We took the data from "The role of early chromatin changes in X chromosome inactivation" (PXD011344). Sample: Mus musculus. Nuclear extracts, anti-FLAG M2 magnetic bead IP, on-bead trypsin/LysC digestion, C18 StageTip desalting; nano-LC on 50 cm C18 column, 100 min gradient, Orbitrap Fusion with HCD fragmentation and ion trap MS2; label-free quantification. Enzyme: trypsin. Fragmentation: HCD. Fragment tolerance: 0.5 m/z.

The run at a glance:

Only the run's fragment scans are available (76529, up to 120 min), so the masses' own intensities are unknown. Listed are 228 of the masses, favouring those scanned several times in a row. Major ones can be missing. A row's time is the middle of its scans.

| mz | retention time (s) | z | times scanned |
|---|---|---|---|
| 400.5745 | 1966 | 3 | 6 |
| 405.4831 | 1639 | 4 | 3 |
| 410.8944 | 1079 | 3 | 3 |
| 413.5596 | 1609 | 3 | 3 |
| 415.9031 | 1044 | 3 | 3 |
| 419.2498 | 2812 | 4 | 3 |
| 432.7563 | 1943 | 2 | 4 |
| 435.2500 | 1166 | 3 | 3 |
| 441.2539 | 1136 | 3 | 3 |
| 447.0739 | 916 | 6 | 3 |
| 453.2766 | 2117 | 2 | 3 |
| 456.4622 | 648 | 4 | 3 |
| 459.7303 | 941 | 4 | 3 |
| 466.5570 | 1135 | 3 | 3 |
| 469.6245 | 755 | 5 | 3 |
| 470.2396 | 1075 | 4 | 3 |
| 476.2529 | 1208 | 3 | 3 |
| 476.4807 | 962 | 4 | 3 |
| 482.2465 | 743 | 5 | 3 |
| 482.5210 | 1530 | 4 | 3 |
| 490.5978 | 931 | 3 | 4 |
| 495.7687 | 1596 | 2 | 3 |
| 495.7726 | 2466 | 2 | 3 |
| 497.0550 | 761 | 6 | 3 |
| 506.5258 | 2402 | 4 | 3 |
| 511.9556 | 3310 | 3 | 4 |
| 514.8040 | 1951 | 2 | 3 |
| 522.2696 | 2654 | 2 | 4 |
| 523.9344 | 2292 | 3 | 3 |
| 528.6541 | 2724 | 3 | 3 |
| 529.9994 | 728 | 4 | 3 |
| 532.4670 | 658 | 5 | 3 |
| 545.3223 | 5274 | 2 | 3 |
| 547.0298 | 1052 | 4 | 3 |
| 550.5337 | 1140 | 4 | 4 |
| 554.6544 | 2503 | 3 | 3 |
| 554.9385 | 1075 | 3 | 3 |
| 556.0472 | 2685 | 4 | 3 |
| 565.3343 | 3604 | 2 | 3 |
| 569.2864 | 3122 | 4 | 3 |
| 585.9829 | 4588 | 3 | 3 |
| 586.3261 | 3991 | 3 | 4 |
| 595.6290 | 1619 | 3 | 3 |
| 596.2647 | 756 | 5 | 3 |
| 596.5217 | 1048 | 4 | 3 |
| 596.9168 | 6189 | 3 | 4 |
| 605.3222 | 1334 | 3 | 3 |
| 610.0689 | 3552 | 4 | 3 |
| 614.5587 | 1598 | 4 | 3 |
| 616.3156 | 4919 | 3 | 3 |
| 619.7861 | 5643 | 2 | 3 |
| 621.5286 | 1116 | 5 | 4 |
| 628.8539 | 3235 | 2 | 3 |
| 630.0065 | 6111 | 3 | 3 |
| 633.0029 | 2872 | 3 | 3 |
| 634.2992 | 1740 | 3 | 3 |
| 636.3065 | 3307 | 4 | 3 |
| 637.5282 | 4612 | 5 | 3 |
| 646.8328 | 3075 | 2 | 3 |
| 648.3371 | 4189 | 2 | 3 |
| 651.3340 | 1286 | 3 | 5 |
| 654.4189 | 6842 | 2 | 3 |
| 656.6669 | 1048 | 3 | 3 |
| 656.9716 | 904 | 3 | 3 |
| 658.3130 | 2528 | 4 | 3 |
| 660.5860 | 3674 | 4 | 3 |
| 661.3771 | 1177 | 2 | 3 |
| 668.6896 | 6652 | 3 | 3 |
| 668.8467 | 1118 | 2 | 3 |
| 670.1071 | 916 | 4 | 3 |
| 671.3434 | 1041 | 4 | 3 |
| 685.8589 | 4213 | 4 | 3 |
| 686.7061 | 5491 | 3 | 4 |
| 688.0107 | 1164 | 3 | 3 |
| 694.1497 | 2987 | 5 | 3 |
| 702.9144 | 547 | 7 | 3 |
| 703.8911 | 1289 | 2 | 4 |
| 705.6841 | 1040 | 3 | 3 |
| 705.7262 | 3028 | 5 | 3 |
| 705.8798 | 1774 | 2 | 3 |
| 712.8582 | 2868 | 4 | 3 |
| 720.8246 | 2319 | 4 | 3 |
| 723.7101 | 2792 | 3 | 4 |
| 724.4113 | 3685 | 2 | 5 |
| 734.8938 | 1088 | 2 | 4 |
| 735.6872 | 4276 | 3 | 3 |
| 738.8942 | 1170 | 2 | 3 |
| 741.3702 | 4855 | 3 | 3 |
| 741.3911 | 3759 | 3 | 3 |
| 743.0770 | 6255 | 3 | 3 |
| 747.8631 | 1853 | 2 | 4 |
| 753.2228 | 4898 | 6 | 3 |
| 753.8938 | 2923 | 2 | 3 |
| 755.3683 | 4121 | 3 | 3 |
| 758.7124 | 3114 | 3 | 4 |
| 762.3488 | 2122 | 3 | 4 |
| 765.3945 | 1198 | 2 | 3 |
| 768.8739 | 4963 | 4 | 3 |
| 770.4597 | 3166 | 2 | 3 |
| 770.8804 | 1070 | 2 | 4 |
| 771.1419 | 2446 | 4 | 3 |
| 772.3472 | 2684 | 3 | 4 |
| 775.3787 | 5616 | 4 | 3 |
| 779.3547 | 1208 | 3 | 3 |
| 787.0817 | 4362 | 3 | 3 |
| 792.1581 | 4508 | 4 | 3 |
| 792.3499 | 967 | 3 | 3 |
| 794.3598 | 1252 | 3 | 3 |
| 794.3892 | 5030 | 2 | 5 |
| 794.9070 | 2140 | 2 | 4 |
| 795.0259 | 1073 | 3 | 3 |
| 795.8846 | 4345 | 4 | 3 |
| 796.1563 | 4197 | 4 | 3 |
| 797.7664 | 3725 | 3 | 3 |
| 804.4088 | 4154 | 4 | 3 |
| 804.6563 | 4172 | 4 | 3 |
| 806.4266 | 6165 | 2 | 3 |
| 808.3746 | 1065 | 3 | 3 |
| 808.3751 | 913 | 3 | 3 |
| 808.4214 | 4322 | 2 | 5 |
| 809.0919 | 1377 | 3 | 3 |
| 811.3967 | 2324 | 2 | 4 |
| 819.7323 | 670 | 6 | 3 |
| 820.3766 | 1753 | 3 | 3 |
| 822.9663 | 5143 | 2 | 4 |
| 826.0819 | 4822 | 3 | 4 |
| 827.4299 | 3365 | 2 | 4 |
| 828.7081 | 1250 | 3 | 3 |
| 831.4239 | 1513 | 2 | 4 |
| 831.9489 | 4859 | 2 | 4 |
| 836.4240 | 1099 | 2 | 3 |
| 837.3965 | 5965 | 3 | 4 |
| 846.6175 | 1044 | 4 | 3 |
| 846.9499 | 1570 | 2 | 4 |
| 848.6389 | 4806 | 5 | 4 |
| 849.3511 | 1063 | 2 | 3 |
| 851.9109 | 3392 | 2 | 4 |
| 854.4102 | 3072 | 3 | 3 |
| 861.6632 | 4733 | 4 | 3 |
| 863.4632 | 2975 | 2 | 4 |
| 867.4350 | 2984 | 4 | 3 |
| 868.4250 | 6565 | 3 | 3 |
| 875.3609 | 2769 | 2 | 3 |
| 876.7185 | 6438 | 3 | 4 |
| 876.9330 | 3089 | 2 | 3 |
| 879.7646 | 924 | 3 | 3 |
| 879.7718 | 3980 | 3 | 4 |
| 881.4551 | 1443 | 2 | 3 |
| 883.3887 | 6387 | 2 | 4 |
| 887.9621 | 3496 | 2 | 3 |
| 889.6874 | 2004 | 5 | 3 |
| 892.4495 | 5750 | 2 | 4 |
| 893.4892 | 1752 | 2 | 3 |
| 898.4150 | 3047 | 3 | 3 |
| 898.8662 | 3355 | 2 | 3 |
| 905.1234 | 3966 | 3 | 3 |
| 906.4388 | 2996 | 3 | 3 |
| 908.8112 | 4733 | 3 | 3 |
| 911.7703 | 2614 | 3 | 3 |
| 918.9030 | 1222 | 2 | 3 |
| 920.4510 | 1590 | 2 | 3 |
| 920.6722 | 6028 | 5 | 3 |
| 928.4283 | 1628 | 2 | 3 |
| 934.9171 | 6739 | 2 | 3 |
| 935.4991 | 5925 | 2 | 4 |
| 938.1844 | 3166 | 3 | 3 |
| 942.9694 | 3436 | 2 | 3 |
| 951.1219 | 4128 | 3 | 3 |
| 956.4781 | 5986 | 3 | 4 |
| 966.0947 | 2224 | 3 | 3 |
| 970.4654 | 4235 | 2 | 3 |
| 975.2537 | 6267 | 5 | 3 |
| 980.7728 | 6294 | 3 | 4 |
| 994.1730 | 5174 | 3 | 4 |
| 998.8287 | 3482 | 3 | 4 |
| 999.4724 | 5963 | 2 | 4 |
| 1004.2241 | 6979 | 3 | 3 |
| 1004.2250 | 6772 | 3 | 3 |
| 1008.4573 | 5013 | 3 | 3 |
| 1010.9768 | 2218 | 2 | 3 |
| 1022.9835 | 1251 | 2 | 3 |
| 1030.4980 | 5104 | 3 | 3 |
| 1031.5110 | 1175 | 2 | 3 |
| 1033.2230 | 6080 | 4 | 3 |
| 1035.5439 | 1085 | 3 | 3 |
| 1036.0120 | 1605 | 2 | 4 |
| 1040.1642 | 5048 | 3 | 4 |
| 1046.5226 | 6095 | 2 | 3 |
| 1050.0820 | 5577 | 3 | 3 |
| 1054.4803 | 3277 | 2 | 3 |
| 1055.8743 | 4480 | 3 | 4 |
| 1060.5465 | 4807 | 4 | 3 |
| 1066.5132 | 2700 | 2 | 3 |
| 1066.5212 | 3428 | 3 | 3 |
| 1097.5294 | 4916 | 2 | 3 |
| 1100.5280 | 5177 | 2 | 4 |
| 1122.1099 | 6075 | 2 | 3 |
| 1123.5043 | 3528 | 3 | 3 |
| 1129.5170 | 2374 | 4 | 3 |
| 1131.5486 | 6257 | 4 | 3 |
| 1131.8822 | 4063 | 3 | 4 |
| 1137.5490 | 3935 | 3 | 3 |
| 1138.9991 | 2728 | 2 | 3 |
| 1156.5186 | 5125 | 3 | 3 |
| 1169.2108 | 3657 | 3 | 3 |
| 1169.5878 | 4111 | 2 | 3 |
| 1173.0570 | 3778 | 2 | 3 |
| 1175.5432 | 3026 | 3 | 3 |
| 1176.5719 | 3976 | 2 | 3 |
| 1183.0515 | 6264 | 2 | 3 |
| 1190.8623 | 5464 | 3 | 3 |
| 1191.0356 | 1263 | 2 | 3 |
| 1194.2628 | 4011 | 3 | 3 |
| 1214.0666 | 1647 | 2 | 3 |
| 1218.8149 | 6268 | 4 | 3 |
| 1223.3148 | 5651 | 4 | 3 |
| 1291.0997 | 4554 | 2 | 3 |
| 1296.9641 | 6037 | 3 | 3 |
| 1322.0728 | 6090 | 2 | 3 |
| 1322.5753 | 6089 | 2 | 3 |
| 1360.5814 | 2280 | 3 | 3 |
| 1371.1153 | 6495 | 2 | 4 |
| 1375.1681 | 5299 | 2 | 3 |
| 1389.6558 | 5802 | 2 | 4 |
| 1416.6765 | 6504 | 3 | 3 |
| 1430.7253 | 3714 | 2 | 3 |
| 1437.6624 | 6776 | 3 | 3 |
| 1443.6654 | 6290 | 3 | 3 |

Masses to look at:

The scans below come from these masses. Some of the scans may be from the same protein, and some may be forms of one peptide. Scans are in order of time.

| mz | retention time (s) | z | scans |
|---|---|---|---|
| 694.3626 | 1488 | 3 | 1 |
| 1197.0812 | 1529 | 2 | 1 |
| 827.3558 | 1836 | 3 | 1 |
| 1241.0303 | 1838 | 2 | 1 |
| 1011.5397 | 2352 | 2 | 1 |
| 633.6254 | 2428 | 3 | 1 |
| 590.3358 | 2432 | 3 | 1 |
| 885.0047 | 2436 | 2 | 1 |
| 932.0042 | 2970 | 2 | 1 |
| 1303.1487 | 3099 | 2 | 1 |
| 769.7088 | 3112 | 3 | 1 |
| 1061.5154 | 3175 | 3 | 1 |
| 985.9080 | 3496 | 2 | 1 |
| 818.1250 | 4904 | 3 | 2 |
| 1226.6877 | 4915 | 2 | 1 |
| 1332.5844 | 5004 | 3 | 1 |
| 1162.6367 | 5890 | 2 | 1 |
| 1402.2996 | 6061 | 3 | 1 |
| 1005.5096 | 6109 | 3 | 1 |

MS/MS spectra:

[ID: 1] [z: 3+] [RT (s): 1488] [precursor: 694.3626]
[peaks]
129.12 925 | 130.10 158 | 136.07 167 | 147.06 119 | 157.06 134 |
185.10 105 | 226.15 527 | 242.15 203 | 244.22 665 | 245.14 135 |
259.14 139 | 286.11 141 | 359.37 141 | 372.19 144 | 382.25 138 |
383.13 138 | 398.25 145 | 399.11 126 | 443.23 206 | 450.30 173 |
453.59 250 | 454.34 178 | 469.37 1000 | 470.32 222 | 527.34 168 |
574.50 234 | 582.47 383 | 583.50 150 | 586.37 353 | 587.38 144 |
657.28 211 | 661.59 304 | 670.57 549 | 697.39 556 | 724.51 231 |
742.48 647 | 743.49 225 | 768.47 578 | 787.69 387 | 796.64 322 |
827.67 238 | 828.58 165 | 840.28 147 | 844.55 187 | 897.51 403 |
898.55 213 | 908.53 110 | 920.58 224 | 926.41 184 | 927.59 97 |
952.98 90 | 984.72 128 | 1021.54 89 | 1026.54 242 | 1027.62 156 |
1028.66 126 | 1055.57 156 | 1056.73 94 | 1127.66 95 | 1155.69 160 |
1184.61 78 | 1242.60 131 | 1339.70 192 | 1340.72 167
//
Annotation: 129.12 [y1-H2O], 147.06 [y1], 226.15 [y2-H2O], 242.15 [b2], 244.22 [y2], 372.19 [y3 or b7^2], 469.37 [y4], 470.32 [y4 M+1], 527.34 [b5], 582.47 [y5], 583.50 [y5 M+1], 586.37 [a6], 657.28 [b12^2], 670.57 [y12^2], 697.39 [y6], 724.51 [b7-H2O], 742.48 [b7], 743.49 [b7 M+1], 768.47 [y7], 897.51 [y8], 898.55 [y8 M+1], 908.53 [b9-H2O], 920.58 [y17^2], 926.41 [b9], 927.59 [b9 M+1], 984.72 [y18^2], 1026.54 [y9], 1027.62 [y9 M+1], 1055.57 [b10], 1056.73 [b10 M+1], 1155.69 [y10], 1184.61 [b11], 1242.60 [y11], 1339.70 [y12], 1340.72 [y12 M+1]
Sequences that fit:
  LKN[Deamidated]GLSQPSEEEADIPKPK, probability 0.95
Protein: Nucleolar RNA helicase 2 (Ddx21, Q9JIK5)

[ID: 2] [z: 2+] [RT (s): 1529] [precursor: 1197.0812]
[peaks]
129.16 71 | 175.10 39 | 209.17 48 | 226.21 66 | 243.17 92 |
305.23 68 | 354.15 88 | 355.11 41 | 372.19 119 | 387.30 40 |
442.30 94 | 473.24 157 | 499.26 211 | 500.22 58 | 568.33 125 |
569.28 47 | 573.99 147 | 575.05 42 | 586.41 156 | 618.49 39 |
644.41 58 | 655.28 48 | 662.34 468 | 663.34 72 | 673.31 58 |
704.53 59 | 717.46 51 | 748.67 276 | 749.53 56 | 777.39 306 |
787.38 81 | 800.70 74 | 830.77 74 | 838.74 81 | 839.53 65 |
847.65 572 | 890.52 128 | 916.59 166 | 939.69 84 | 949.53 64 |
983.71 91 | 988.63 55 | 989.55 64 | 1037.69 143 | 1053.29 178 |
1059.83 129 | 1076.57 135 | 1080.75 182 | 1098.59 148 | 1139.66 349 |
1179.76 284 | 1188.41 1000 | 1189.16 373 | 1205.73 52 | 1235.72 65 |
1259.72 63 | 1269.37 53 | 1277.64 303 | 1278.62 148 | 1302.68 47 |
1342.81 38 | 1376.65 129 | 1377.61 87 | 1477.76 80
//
Annotation: 129.16 [y1-H2O], 226.21 [b2-NH3], 243.17 [b2], 305.23 [y3], 354.15 [b3-H2O], 372.19 [b3], 442.30 [y4], 473.24 [b4], 499.26 [y5], 500.22 [y5 M+1], 568.33 [b5-H2O], 586.41 [b5], 644.41 [y6-H2O], 655.28 [b6-H2O], 662.34 [y6], 663.34 [y6 M+1], 673.31 [b6], 777.39 [y7], 787.38 [b7], 890.52 [y8], 916.59 [b8], 1080.75 [b20^2], 1098.59 [b10-H2O], 1188.41 [precursor-H2O^2], 1259.72 [y12-H2O], 1277.64 [y12], 1278.62 [y12 M+1], 1376.65 [y13], 1377.61 [y13 M+1], 1477.76 [y14]
Sequences that fit:
  NKETLSNETVSSNVIDYGHASK, probability 0.99
Protein: Zinc finger protein 638 (Znf638, Q61464)

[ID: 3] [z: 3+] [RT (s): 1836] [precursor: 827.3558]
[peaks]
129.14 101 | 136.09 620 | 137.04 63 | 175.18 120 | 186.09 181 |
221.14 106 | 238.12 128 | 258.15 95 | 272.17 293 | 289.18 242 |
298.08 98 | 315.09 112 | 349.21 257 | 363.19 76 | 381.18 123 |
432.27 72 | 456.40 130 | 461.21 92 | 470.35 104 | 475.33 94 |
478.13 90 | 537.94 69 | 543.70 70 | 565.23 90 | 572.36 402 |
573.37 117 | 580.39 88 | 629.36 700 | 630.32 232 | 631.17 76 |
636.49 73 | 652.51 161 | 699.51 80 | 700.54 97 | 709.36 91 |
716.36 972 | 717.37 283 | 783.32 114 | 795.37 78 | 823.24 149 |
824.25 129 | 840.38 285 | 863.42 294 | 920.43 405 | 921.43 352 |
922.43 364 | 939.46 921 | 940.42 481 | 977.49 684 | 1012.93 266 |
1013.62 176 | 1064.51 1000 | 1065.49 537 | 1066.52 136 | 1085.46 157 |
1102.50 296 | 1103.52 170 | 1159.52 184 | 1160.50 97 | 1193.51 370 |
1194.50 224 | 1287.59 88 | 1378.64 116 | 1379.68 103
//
Annotation: 136.09 [imm(Y)], 175.18 [y1], 238.12 [y4^2], 272.17 [y2-NH3], 289.18 [y2], 315.09 [y6^2], 363.19 [b3-H2O], 381.18 [b3], 432.27 [y8^2], 470.35 [b9^2], 475.33 [y4], 478.13 [b4], 565.23 [b5], 572.36 [y5], 573.37 [y5 M+1], 580.39 [b11^2], 629.36 [y6], 630.32 [y6 M+1], 652.51 [y13-H2O^2], 716.36 [y7], 717.37 [y7 M+1], 783.32 [b7], 823.24 [b8-NH3], 840.38 [b8], 863.42 [y8], 920.43 [y9], 922.43 [b9-NH3], 939.46 [b9], 940.42 [b9 M+1], 977.49 [y10], 1064.51 [y11], 1065.49 [y11 M+1], 1085.46 [b10-NH3], 1102.50 [b10], 1103.52 [b10 M+1], 1159.52 [b11], 1160.50 [b11 M+1], 1193.51 [y12], 1194.50 [y12 M+1], 1287.59 [b12], 1378.64 [y14], 1379.68 [y14 M+1]
Sequences that fit:
  QDHPSSMGVYGQESGGFSGPGENR, probability 0.99
Protein: RNA-binding protein EWS (Ewsr1, Q61545)

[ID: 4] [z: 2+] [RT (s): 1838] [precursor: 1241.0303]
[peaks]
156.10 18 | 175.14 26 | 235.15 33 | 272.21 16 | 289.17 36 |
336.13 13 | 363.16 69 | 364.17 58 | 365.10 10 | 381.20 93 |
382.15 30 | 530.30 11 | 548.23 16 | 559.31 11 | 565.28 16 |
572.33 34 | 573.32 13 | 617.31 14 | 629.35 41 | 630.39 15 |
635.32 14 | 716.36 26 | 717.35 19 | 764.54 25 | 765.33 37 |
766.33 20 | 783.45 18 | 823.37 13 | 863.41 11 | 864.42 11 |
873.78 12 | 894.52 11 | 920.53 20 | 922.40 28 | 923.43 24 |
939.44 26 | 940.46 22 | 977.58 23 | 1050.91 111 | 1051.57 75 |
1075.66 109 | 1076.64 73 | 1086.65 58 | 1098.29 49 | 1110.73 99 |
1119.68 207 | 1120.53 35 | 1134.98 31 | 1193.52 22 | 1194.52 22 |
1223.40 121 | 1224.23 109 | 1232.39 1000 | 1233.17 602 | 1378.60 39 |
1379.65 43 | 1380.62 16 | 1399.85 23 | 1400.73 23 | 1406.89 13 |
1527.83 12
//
Annotation: 175.14 [y1], 289.17 [y2], 363.16 [b3-H2O], 381.20 [b3], 382.15 [b3 M+1], 548.23 [b5-NH3], 565.28 [b5], 572.33 [y5], 573.32 [y5 M+1], 629.35 [y6], 630.39 [y6 M+1], 635.32 [b6-NH3], 716.36 [y7], 765.33 [b7-H2O], 823.37 [b8-NH3], 863.41 [y8], 922.40 [b9-NH3], 939.44 [b9], 977.58 [y10], 1050.91 [y21^2], 1193.52 [y12], 1232.39 [precursor-NH3^2], 1378.60 [y14]
Sequences that fit:
  QDHPSSMGVYGQESGGFSGPGENR picked at isotope +1, probability 0.75
  QDHPSSMGVYGQ[Deamidated]ESGGFSGPGENR, probability 0.10
  something else, probability 0.15
A deamidated peptide is hard to tell from a heavier isotope of the unmodified one.
Protein: RNA-binding protein EWS (Ewsr1, Q61545)

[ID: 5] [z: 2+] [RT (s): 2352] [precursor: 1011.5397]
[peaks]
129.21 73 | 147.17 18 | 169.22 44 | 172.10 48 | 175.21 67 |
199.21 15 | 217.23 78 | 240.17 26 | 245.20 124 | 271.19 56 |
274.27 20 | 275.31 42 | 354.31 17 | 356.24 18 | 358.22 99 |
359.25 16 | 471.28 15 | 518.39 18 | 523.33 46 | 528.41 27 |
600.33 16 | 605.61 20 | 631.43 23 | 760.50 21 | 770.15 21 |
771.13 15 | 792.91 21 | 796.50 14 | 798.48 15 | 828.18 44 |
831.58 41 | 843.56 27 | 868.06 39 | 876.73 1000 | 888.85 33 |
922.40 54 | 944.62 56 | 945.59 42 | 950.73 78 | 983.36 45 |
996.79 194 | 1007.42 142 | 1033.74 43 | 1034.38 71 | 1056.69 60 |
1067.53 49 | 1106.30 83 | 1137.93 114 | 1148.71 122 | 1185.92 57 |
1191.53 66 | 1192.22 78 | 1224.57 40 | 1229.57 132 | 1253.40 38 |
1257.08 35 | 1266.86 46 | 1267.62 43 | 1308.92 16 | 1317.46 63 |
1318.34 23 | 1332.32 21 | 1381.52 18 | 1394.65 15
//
Annotation: -
Sequences that fit: not identified

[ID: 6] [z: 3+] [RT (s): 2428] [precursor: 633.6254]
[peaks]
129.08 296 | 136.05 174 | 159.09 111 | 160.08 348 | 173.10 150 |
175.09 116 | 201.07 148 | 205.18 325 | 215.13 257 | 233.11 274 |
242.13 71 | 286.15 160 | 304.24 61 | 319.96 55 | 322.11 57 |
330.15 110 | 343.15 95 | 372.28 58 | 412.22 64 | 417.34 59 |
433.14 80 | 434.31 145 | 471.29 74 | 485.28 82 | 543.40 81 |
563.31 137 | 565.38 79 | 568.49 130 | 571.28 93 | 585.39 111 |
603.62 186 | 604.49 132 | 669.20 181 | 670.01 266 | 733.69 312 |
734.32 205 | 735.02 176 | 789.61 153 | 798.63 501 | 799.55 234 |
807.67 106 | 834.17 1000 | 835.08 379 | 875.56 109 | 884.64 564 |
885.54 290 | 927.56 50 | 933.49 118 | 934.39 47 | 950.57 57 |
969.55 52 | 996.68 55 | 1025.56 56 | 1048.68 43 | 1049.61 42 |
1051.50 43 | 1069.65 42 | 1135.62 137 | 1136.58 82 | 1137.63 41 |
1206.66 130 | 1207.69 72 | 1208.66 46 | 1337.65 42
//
Annotation: 129.08 [y1-H2O], 205.18 [a2], 215.13 [b2-H2O], 233.11 [b2], 286.15 [b3-H2O or y2-NH3], 304.24 [b3], 433.14 [b4], 434.31 [y3], 563.31 [y4], 568.49 [y9^2], 669.20 [b12^2 or y11^2], 734.32 [y12^2], 798.63 [y13^2], 834.17 [y14^2], 875.56 [y15-H2O^2], 884.64 [y15^2], 933.49 [y7], 934.39 [y7 M+1], 1048.68 [y8], 1135.62 [y9], 1136.58 [y9 M+1], 1206.66 [y10], 1207.69 [y10 M+1], 1337.65 [y11]
Sequences that fit:
  MTAEEMASDELKEMRK, probability 0.99
Protein: Transcription elongation factor A protein 1 (Tcea1, P10711)

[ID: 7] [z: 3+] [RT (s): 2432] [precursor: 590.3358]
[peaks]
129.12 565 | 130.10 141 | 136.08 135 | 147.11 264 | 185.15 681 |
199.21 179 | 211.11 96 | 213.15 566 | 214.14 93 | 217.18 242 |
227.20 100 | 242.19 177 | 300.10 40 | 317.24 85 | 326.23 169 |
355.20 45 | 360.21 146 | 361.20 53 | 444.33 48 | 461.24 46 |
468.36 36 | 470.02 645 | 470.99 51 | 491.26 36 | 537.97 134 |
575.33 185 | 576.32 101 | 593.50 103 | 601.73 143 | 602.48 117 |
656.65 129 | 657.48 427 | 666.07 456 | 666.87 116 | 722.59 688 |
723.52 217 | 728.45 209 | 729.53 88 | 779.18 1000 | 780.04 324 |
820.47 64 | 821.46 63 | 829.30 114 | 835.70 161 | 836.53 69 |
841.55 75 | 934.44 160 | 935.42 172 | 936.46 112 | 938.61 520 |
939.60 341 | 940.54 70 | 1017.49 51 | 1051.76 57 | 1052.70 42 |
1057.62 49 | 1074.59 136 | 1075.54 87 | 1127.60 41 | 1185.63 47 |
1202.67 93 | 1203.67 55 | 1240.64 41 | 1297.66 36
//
Annotation: 129.12 [y1-H2O], 147.11 [y1], 185.15 [a2], 213.15 [b2], 300.10 [y3-NH3], 317.24 [y3], 326.23 [b3], 537.97 [y10^2], 601.73 [y11^2], 666.07 [y12^2], 722.59 [y13^2], 779.18 [y14^2], 835.70 [y15^2], 1017.49 [y9], 1057.62 [y10-NH3], 1074.59 [y10], 1075.54 [y10 M+1], 1185.63 [y11-NH3], 1202.67 [y11], 1203.67 [y11 M+1]
Sequences that fit:
  VLLLQQGLNDRSDAVK, probability 0.99
Protein: Non-SMC condensin I complex, subunit G (Ncapg, E9PWG6)

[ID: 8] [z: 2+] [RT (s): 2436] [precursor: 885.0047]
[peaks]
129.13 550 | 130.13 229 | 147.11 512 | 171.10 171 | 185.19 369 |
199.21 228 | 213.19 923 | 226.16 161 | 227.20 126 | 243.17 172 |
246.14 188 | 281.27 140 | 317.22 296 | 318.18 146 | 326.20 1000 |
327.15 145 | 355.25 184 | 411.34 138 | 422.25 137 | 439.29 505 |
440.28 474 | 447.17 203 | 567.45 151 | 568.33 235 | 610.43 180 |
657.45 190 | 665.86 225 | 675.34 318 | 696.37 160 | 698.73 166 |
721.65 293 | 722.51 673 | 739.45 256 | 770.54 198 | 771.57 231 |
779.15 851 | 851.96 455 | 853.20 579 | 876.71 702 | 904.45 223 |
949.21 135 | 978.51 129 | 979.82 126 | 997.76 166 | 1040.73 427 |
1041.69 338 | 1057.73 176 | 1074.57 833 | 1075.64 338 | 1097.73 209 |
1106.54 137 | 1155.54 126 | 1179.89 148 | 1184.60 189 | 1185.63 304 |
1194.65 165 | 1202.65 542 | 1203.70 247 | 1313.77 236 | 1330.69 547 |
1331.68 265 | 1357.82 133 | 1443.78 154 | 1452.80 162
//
The same neutral mass as scan 7, at another charge and at about the same time. Recurring here: scan 7's b3, y1, y3, y10, y11, y12^2, y13^2 and y14^2.
Annotation: 129.13 [y1-H2O], 147.11 [y1], 185.19 [a2], 213.19 [b2], 246.14 [y2], 317.22 [y3], 326.20 [b3], 411.34 [a4], 439.29 [b4], 567.45 [b5], 665.86 [y12^2], 675.34 [y6], 722.51 [y13^2], 779.15 [y14^2], 904.45 [y8], 1074.57 [y10], 1075.64 [y10 M+1], 1184.60 [y11-H2O], 1185.63 [y11-NH3], 1202.65 [y11], 1203.70 [y11 M+1], 1330.69 [y12], 1331.68 [y12 M+1], 1443.78 [y13], 1452.80 [b13]
Sequences that fit:
  VLLLQQGLNDRSDAVK, probability 0.90
Protein: Non-SMC condensin I complex, subunit G (Ncapg, E9PWG6)

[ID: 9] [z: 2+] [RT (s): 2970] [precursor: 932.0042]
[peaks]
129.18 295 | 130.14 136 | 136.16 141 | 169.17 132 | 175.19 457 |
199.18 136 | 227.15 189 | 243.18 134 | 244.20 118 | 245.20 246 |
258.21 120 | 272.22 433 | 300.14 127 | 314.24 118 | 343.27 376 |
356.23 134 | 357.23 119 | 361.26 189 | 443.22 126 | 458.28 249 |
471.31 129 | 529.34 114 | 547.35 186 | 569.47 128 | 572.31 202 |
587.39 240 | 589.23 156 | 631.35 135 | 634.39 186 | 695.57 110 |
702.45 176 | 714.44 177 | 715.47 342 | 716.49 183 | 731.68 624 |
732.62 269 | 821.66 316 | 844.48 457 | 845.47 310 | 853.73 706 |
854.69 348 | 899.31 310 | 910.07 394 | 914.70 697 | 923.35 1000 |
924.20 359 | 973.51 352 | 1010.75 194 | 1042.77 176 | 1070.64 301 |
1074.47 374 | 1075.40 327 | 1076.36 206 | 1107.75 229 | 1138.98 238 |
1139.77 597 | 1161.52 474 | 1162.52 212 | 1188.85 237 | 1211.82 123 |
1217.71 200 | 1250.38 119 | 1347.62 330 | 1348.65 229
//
Annotation: 175.19 [y1], 300.14 [y3-NH3], 343.27 [b3-H2O], 361.26 [b3], 458.28 [b4-NH3], 631.35 [y6], 702.45 [y7], 914.70 [y9], 923.35 [precursor-H2O^2], 1070.64 [y11], 1161.52 [b11], 1162.52 [b11 M+1], 1217.71 [y12]
Sequences that fit:
  GFRNGNFGVLVATNVAAR, probability 0.90
Protein: Nucleolar RNA helicase 2 (Ddx21, Q9JIK5)

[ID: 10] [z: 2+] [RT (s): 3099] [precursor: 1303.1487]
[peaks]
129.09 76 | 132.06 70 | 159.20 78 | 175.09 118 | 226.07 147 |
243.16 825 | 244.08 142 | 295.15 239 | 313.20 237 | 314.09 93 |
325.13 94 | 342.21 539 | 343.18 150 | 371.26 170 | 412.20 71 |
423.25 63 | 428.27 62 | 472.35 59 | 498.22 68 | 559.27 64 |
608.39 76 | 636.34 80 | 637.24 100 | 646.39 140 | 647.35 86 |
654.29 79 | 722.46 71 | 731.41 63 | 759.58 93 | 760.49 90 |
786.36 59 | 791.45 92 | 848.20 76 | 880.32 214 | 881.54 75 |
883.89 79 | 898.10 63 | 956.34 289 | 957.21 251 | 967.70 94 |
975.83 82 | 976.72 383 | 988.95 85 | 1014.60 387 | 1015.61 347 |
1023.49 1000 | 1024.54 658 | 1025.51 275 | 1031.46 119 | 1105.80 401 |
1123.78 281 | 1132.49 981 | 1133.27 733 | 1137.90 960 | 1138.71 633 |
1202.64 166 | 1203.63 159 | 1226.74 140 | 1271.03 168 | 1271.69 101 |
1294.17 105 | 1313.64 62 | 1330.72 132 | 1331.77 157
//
Annotation: 175.09 [y1], 226.07 [b2-NH3], 243.16 [b2], 325.13 [b3-NH3], 342.21 [b3], 371.26 [y3], 472.35 [y4], 498.22 [a5], 559.27 [y5], 636.34 [b6-H2O], 637.24 [b6-NH3], 646.39 [y6], 654.29 [b6], 759.58 [y7], 883.89 [y17^2], 1014.60 [y10], 1132.49 [y22^2], 1202.64 [y12], 1203.63 [y12 M+1], 1313.64 [y13-NH3], 1330.72 [y13]
Sequences that fit:
  NQVPSQPSTSTFQTSPSALSSTPVR picked at isotope +1, probability 0.85
  something else, probability 0.15
Protein: a variant or close relative of Nuclear receptor corepressor 1 (Ncor1, Q60974)

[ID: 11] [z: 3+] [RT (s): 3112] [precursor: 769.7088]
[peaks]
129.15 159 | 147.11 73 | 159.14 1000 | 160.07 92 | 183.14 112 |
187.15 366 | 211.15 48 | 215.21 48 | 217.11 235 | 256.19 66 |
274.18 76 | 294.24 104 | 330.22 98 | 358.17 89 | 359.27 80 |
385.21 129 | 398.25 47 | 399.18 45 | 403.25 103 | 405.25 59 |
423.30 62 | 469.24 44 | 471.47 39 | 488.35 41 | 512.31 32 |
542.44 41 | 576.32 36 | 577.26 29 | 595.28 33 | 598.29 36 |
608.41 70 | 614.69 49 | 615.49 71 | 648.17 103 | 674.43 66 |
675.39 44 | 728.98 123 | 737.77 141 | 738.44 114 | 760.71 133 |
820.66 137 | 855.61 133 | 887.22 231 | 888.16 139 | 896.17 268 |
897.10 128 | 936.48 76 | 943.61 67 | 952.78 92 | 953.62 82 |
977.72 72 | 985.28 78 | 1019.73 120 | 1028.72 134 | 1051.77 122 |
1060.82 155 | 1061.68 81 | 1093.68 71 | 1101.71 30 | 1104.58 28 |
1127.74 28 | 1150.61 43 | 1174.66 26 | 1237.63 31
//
Annotation: -
Sequences that fit: unidentified

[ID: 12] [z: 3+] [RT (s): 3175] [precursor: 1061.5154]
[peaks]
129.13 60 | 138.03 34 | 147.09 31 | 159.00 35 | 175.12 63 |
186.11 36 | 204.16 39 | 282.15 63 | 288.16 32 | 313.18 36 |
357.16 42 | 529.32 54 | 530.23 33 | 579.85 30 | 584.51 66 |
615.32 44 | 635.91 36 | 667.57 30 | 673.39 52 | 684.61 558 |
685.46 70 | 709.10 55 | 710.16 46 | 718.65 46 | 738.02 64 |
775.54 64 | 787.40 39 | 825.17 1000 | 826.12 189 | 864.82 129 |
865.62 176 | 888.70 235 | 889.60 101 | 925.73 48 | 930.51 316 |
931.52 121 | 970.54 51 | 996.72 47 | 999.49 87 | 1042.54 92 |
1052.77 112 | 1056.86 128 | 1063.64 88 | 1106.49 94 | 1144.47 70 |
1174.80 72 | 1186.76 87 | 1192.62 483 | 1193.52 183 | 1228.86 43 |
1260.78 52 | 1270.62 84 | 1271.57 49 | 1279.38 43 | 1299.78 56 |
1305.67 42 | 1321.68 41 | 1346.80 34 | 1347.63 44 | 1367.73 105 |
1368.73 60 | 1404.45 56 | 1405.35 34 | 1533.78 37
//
Annotation: 159.00 [a2], 175.12 [y1], 288.16 [b3], 529.32 [y5], 635.91 [y12^2], 673.39 [y7], 684.61 [y13^2], 825.17 [y16^2], 864.82 [b17^2 or y25-H2O^3], 999.49 [y29^3], 1042.54 [y10-H2O], 1052.77 [b21-H2O^2], 1270.62 [y12], 1271.57 [y12 M+1], 1346.80 [y26-H2O^2], 1367.73 [y13], 1368.73 [y13 M+1], 1533.78 [b15]
Sequences that fit:
  ADTSPTYVRAPSGETPPSPPLEEEGSPGLSR picked at isotope +1, probability 0.90
Protein: Zinc finger protein 219 (Znf219, Q6IQX8)

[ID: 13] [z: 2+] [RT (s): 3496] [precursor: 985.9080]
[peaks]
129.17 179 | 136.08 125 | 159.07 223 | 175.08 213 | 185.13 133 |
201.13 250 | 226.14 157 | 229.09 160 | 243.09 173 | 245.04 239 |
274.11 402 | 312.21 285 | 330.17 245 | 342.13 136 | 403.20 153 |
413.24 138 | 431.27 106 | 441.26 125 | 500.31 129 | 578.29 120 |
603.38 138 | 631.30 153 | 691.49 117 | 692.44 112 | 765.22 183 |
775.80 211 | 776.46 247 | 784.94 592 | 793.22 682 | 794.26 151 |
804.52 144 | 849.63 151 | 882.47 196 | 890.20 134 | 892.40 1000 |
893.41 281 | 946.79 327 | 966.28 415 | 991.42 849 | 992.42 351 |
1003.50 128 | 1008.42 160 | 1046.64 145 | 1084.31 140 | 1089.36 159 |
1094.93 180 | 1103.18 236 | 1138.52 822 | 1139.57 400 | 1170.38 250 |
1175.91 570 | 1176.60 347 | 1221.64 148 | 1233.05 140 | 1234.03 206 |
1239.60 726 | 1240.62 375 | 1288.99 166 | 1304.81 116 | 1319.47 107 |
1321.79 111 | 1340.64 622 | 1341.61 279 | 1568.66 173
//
Annotation: 159.07 [b2], 175.08 [y1], 274.11 [b3], 403.20 [b4], 431.27 [y4-H2O], 500.31 [b5], 578.29 [y5], 784.94 [y14^2], 849.63 [y15^2], 1176.60 [b11], 1568.66 [y14]
Sequences that fit:
  SADEPM[Oxidation]T[Dehydrated]TFVVCNECGNR, probability 0.20
  SADEPM[Oxidation]TT[Dehydrated]FVVCNECGNR, probability 0.20
  something else, probability 0.60
The site of the modification is ambiguous.
Protein: Transcription elongation factor A protein 1 (Tcea1, P10711), if the peptide is right

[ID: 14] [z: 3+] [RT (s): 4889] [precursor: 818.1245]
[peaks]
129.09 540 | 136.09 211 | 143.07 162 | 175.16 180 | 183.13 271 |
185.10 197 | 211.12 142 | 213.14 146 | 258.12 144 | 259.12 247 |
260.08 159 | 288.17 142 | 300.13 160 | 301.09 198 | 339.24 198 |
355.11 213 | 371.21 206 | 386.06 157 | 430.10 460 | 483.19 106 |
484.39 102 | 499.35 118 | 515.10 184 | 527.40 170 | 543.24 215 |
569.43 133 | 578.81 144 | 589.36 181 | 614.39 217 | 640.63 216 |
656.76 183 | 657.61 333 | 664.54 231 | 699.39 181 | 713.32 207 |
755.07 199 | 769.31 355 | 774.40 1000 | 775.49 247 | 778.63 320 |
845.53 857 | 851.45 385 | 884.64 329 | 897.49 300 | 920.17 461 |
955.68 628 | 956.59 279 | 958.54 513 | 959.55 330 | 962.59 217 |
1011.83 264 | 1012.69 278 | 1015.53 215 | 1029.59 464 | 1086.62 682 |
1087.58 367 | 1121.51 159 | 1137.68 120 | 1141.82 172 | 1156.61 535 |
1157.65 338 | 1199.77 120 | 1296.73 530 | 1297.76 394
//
Annotation: 175.16 [y1], 211.12 [b2-NH3], 258.12 [y2-H2O], 259.12 [y2-NH3], 371.21 [y3-H2O], 499.35 [a5], 527.40 [b5], 578.81 [b10^2], 589.36 [y5], 699.39 [y6-H2O], 713.32 [y14^2], 774.40 [y7], 775.49 [y7 M+1], 778.63 [y15^2], 845.53 [y8], 897.49 [b8], 958.54 [y9], 959.55 [y9 M+1], 1029.59 [y10], 1086.62 [y11], 1087.58 [y11 M+1], 1156.61 [b10], 1157.65 [b10 M+1], 1199.77 [y12], 1296.73 [y13], 1297.76 [y13 M+1]
Sequences that fit:
  KVSLVLEQMQPLGALAGQAELTR, probability 0.99
Protein: Isoform 2 of Cingulin (Cgn, P59242-2)

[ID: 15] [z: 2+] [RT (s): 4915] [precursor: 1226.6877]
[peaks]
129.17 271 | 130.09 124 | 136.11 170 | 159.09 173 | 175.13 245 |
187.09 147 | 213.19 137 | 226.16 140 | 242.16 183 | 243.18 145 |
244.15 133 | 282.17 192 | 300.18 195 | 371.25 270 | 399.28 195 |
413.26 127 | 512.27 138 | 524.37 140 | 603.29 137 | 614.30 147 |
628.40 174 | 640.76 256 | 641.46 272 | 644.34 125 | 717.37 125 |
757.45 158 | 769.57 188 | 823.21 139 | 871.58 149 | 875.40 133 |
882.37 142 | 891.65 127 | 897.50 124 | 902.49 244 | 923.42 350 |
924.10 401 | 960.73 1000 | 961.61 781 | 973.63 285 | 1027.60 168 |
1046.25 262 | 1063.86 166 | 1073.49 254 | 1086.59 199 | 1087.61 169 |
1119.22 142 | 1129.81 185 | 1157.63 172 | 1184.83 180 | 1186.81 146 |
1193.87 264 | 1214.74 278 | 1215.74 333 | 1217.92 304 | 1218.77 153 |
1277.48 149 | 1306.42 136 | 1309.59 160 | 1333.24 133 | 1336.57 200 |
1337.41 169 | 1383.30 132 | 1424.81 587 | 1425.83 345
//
Annotation: 129.17 [y1-H2O], 159.09 [a2], 187.09 [b2], 282.17 [b3-H2O], 300.18 [b3], 371.25 [a4], 399.28 [b4], 512.27 [b5], 628.40 [y5-H2O], 641.46 [b6], 717.37 [y6], 769.57 [b7], 902.49 [y8], 973.63 [y9], 1027.60 [y19^2], 1086.59 [y10], 1087.61 [y10 M+1], 1157.63 [y11], 1214.74 [y12], 1217.92 [precursor-H2O^2], 1424.81 [y14], 1425.83 [y14 M+1]
Sequences that fit:
  VSLVLEQMQPLGALAGQAELTRK, probability 0.99
Protein: Isoform 2 of Cingulin (Cgn, P59242-2)

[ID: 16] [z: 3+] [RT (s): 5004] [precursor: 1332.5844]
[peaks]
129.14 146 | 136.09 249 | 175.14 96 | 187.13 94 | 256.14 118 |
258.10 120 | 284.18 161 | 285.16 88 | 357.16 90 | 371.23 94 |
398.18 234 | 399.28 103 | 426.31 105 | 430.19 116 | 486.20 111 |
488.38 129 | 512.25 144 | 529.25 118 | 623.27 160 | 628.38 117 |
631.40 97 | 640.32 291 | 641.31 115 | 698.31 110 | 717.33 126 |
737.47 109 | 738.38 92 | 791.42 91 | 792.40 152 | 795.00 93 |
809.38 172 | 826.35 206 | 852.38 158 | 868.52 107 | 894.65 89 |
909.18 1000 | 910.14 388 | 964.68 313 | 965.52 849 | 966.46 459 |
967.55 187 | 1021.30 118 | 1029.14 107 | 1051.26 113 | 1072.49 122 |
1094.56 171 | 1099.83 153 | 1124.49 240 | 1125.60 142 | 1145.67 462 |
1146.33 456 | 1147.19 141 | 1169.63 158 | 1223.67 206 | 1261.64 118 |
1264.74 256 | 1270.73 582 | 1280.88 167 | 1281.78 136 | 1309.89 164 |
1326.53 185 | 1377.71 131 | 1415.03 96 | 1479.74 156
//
Annotation: 175.14 [y1], 187.13 [b2], 256.14 [a3], 284.18 [b3], 357.16 [y3-NH3], 488.38 [y5], 698.31 [b6], 737.47 [y13^2], 809.38 [b7-NH3], 826.35 [b7], 868.52 [y8], 964.68 [y17^2], 965.52 [y9], 966.46 [y9 M+1], 1029.14 [y18^2], 1094.56 [y10], 1223.67 [y21^2], 1270.73 [y32^3], 1479.74 [y25^2]
Sequences that fit:
  DAPWNNQPDPNWN[Deamidated]NQFEGPWNNQHEPPPWGGAQR, probability 0.25
  DAPWNNQPDPNWNNQFEGPWN[Deamidated]NQHEPPPWGGAQR, probability 0.15
  DAPWNNQPDPN[Deamidated]WNNQFEGPWNNQHEPPPWGGAQR, probability 0.15
  DAPWNNQPDPNWNNQFEGPWNN[Deamidated]QHEPPPWGGAQR, probability 0.10
  something else, probability 0.35
The site of the modification is ambiguous.
Protein: Calcium homeostasis endoplasmic reticulum protein (Cherp, Q8CGZ0), if the peptide is right

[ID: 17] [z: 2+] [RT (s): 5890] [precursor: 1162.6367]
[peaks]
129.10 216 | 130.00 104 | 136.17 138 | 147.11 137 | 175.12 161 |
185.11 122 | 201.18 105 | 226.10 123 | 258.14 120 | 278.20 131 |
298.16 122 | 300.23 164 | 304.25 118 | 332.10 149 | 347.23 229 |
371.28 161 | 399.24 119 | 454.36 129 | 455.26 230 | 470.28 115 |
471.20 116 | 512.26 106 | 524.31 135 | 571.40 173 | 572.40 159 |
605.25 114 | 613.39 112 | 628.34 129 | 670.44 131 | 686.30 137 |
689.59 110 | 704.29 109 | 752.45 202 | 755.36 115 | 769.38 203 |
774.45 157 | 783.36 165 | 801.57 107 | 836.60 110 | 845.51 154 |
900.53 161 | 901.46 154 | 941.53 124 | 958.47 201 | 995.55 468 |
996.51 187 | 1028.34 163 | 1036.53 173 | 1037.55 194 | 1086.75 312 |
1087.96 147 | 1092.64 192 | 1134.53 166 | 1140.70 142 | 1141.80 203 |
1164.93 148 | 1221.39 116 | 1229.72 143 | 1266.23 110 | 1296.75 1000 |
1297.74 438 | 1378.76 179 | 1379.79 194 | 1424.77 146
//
Relative to scan 14, the neutral mass is about 128.09 Da lighter. Shared peaks include that scan's y1, y7, y8, y9, y11 and y13. Shifted by that mass: scan 14's b5 to 399.24 (b4 here), b8 to 769.38 (b7 here), b10 to 1028.34 (b9 here).
Annotation: 175.12 [y1], 258.14 [y2-H2O], 300.23 [b3], 371.28 [a4 or y3-H2O], 399.24 [b4], 512.26 [b5], 571.40 [y5-H2O], 613.39 [a6], 752.45 [b7-NH3], 769.38 [b7], 774.45 [y7], 845.51 [y8], 900.53 [b8], 941.53 [y9-NH3], 958.47 [y9], 1028.34 [b9], 1086.75 [y11], 1296.75 [y13], 1297.74 [y13 M+1], 1424.77 [y14]
Sequences that fit:
  VSLVLEQMQPLGALAGQAELTR, probability 0.99
Protein: Isoform 2 of Cingulin (Cgn, P59242-2)

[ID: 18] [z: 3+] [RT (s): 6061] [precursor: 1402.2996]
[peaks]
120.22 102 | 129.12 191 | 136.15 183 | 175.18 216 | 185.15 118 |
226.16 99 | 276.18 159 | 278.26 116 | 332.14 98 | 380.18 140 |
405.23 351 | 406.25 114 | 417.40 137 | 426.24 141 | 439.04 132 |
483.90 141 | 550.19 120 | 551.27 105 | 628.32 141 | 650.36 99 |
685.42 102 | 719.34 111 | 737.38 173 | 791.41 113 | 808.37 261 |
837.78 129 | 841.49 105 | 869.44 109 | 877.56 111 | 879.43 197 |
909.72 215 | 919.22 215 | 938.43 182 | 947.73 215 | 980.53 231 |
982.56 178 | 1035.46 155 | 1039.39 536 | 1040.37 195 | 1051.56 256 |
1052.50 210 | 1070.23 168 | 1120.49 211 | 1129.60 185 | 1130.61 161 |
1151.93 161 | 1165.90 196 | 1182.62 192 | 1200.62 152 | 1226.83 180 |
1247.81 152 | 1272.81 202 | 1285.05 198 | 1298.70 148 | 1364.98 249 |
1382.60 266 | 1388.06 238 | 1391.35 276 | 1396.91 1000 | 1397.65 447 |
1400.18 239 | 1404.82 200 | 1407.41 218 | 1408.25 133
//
Annotation: -
Sequences that fit: unidentified

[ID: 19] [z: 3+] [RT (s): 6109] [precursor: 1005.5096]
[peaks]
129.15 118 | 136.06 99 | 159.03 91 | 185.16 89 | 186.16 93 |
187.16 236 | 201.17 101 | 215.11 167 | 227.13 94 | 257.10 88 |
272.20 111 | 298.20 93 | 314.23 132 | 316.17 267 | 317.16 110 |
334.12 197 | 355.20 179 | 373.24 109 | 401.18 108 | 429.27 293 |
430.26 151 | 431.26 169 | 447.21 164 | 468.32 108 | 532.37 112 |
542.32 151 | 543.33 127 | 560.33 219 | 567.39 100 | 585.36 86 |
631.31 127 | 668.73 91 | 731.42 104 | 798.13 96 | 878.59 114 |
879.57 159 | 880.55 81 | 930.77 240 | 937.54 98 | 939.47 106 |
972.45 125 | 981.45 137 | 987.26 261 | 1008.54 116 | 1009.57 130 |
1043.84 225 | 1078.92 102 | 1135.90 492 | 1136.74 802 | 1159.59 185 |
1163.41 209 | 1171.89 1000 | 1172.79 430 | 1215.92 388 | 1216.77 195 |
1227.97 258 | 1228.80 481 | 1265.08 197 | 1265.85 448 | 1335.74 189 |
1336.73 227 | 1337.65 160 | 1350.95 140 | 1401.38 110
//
Annotation: 129.15 [y1-H2O], 136.06 [imm(Y)], 186.16 [y2-H2O], 187.16 [y2-NH3], 316.17 [b3-H2O or y6^2], 334.12 [b3], 429.27 [b4-H2O], 431.26 [y4], 447.21 [b4], 532.37 [y14^3 or a5], 542.32 [b5-H2O or y5-H2O], 560.33 [y5 or b5], 631.31 [y6], 798.13 [y14^2], 879.57 [y8 or y15^2], 987.26 [y17^2], 1008.54 [y9], 1043.84 [y18^2], 1135.90 [y20^2], 1136.74 [y10], 1171.89 [y21^2], 1227.97 [y22^2 or b22^2]
Sequences that fit:
  MDSLLIAGQINTYCQNIKEFTAQ[Deamidated]NLGK, probability 0.65
  MDSLLIAGQINTYCQNIKEFTAQN[Deamidated]LGK, probability 0.15
  something else, probability 0.20
The site of the modification is ambiguous.
Protein: Eukaryotic translation initiation factor 3 subunit H (Eif3h, Q91WK2), if the peptide is right

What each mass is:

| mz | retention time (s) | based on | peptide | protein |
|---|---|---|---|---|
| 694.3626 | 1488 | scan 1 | LKN[Deamidated]GLSQPSEEEADIPKPK | Ddx21 |
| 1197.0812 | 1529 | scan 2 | NKETLSNETVSSNVIDYGHASK | Znf638 |
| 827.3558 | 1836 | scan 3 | QDHPSSMGVYGQESGGFSGPGENR | Ewsr1 |
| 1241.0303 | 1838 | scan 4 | QDHPSSMGVYGQESGGFSGPGENR picked at isotope +1 (uncertain) | Ewsr1 |
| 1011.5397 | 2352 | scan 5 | not assigned | - |
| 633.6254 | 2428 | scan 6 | MTAEEMASDELKEMRK | Tcea1 |
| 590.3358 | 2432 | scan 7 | VLLLQQGLNDRSDAVK | Ncapg |
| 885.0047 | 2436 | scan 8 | VLLLQQGLNDRSDAVK | Ncapg |
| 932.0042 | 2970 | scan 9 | GFRNGNFGVLVATNVAAR | Ddx21 |
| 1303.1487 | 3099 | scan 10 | NQVPSQPSTSTFQTSPSALSSTPVR picked at isotope +1 | a variant or close relative of Ncor1 |
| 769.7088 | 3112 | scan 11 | not assigned | - |
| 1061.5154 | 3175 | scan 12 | ADTSPTYVRAPSGETPPSPPLEEEGSPGLSR picked at isotope +1 | Znf219 |
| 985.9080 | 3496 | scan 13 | SADEPM[Oxidation]T[Dehydrated]TFVVCNECGNR (only a guess) | Tcea1, if the peptide is right |
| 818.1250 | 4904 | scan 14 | KVSLVLEQMQPLGALAGQAELTR | Cgn |
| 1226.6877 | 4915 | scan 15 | VSLVLEQMQPLGALAGQAELTRK | Cgn |
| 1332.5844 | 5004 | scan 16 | DAPWNNQPDPNWN[Deamidated]NQFEGPWNNQHEPPPWGGAQR (only a guess) | Cherp, if the peptide is right |
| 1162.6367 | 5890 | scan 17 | VSLVLEQMQPLGALAGQAELTR | Cgn |
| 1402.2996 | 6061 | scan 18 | not assigned | - |
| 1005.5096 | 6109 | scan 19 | MDSLLIAGQINTYCQNIKEFTAQ[Deamidated]NLGK (uncertain) | Eif3h, if the peptide is right |

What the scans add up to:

- Scans 1 and 9: 2 peptides of Nucleolar RNA helicase 2 (Ddx21, Q9JIK5). These scans cover residues 147-165 and 554-571 of its 851 residues.
- Scans 14, 15 and 17: 3 peptides of Isoform 2 of Cingulin (Cgn, P59242-2). These scans cover residues 324-347 of its 1183 residues.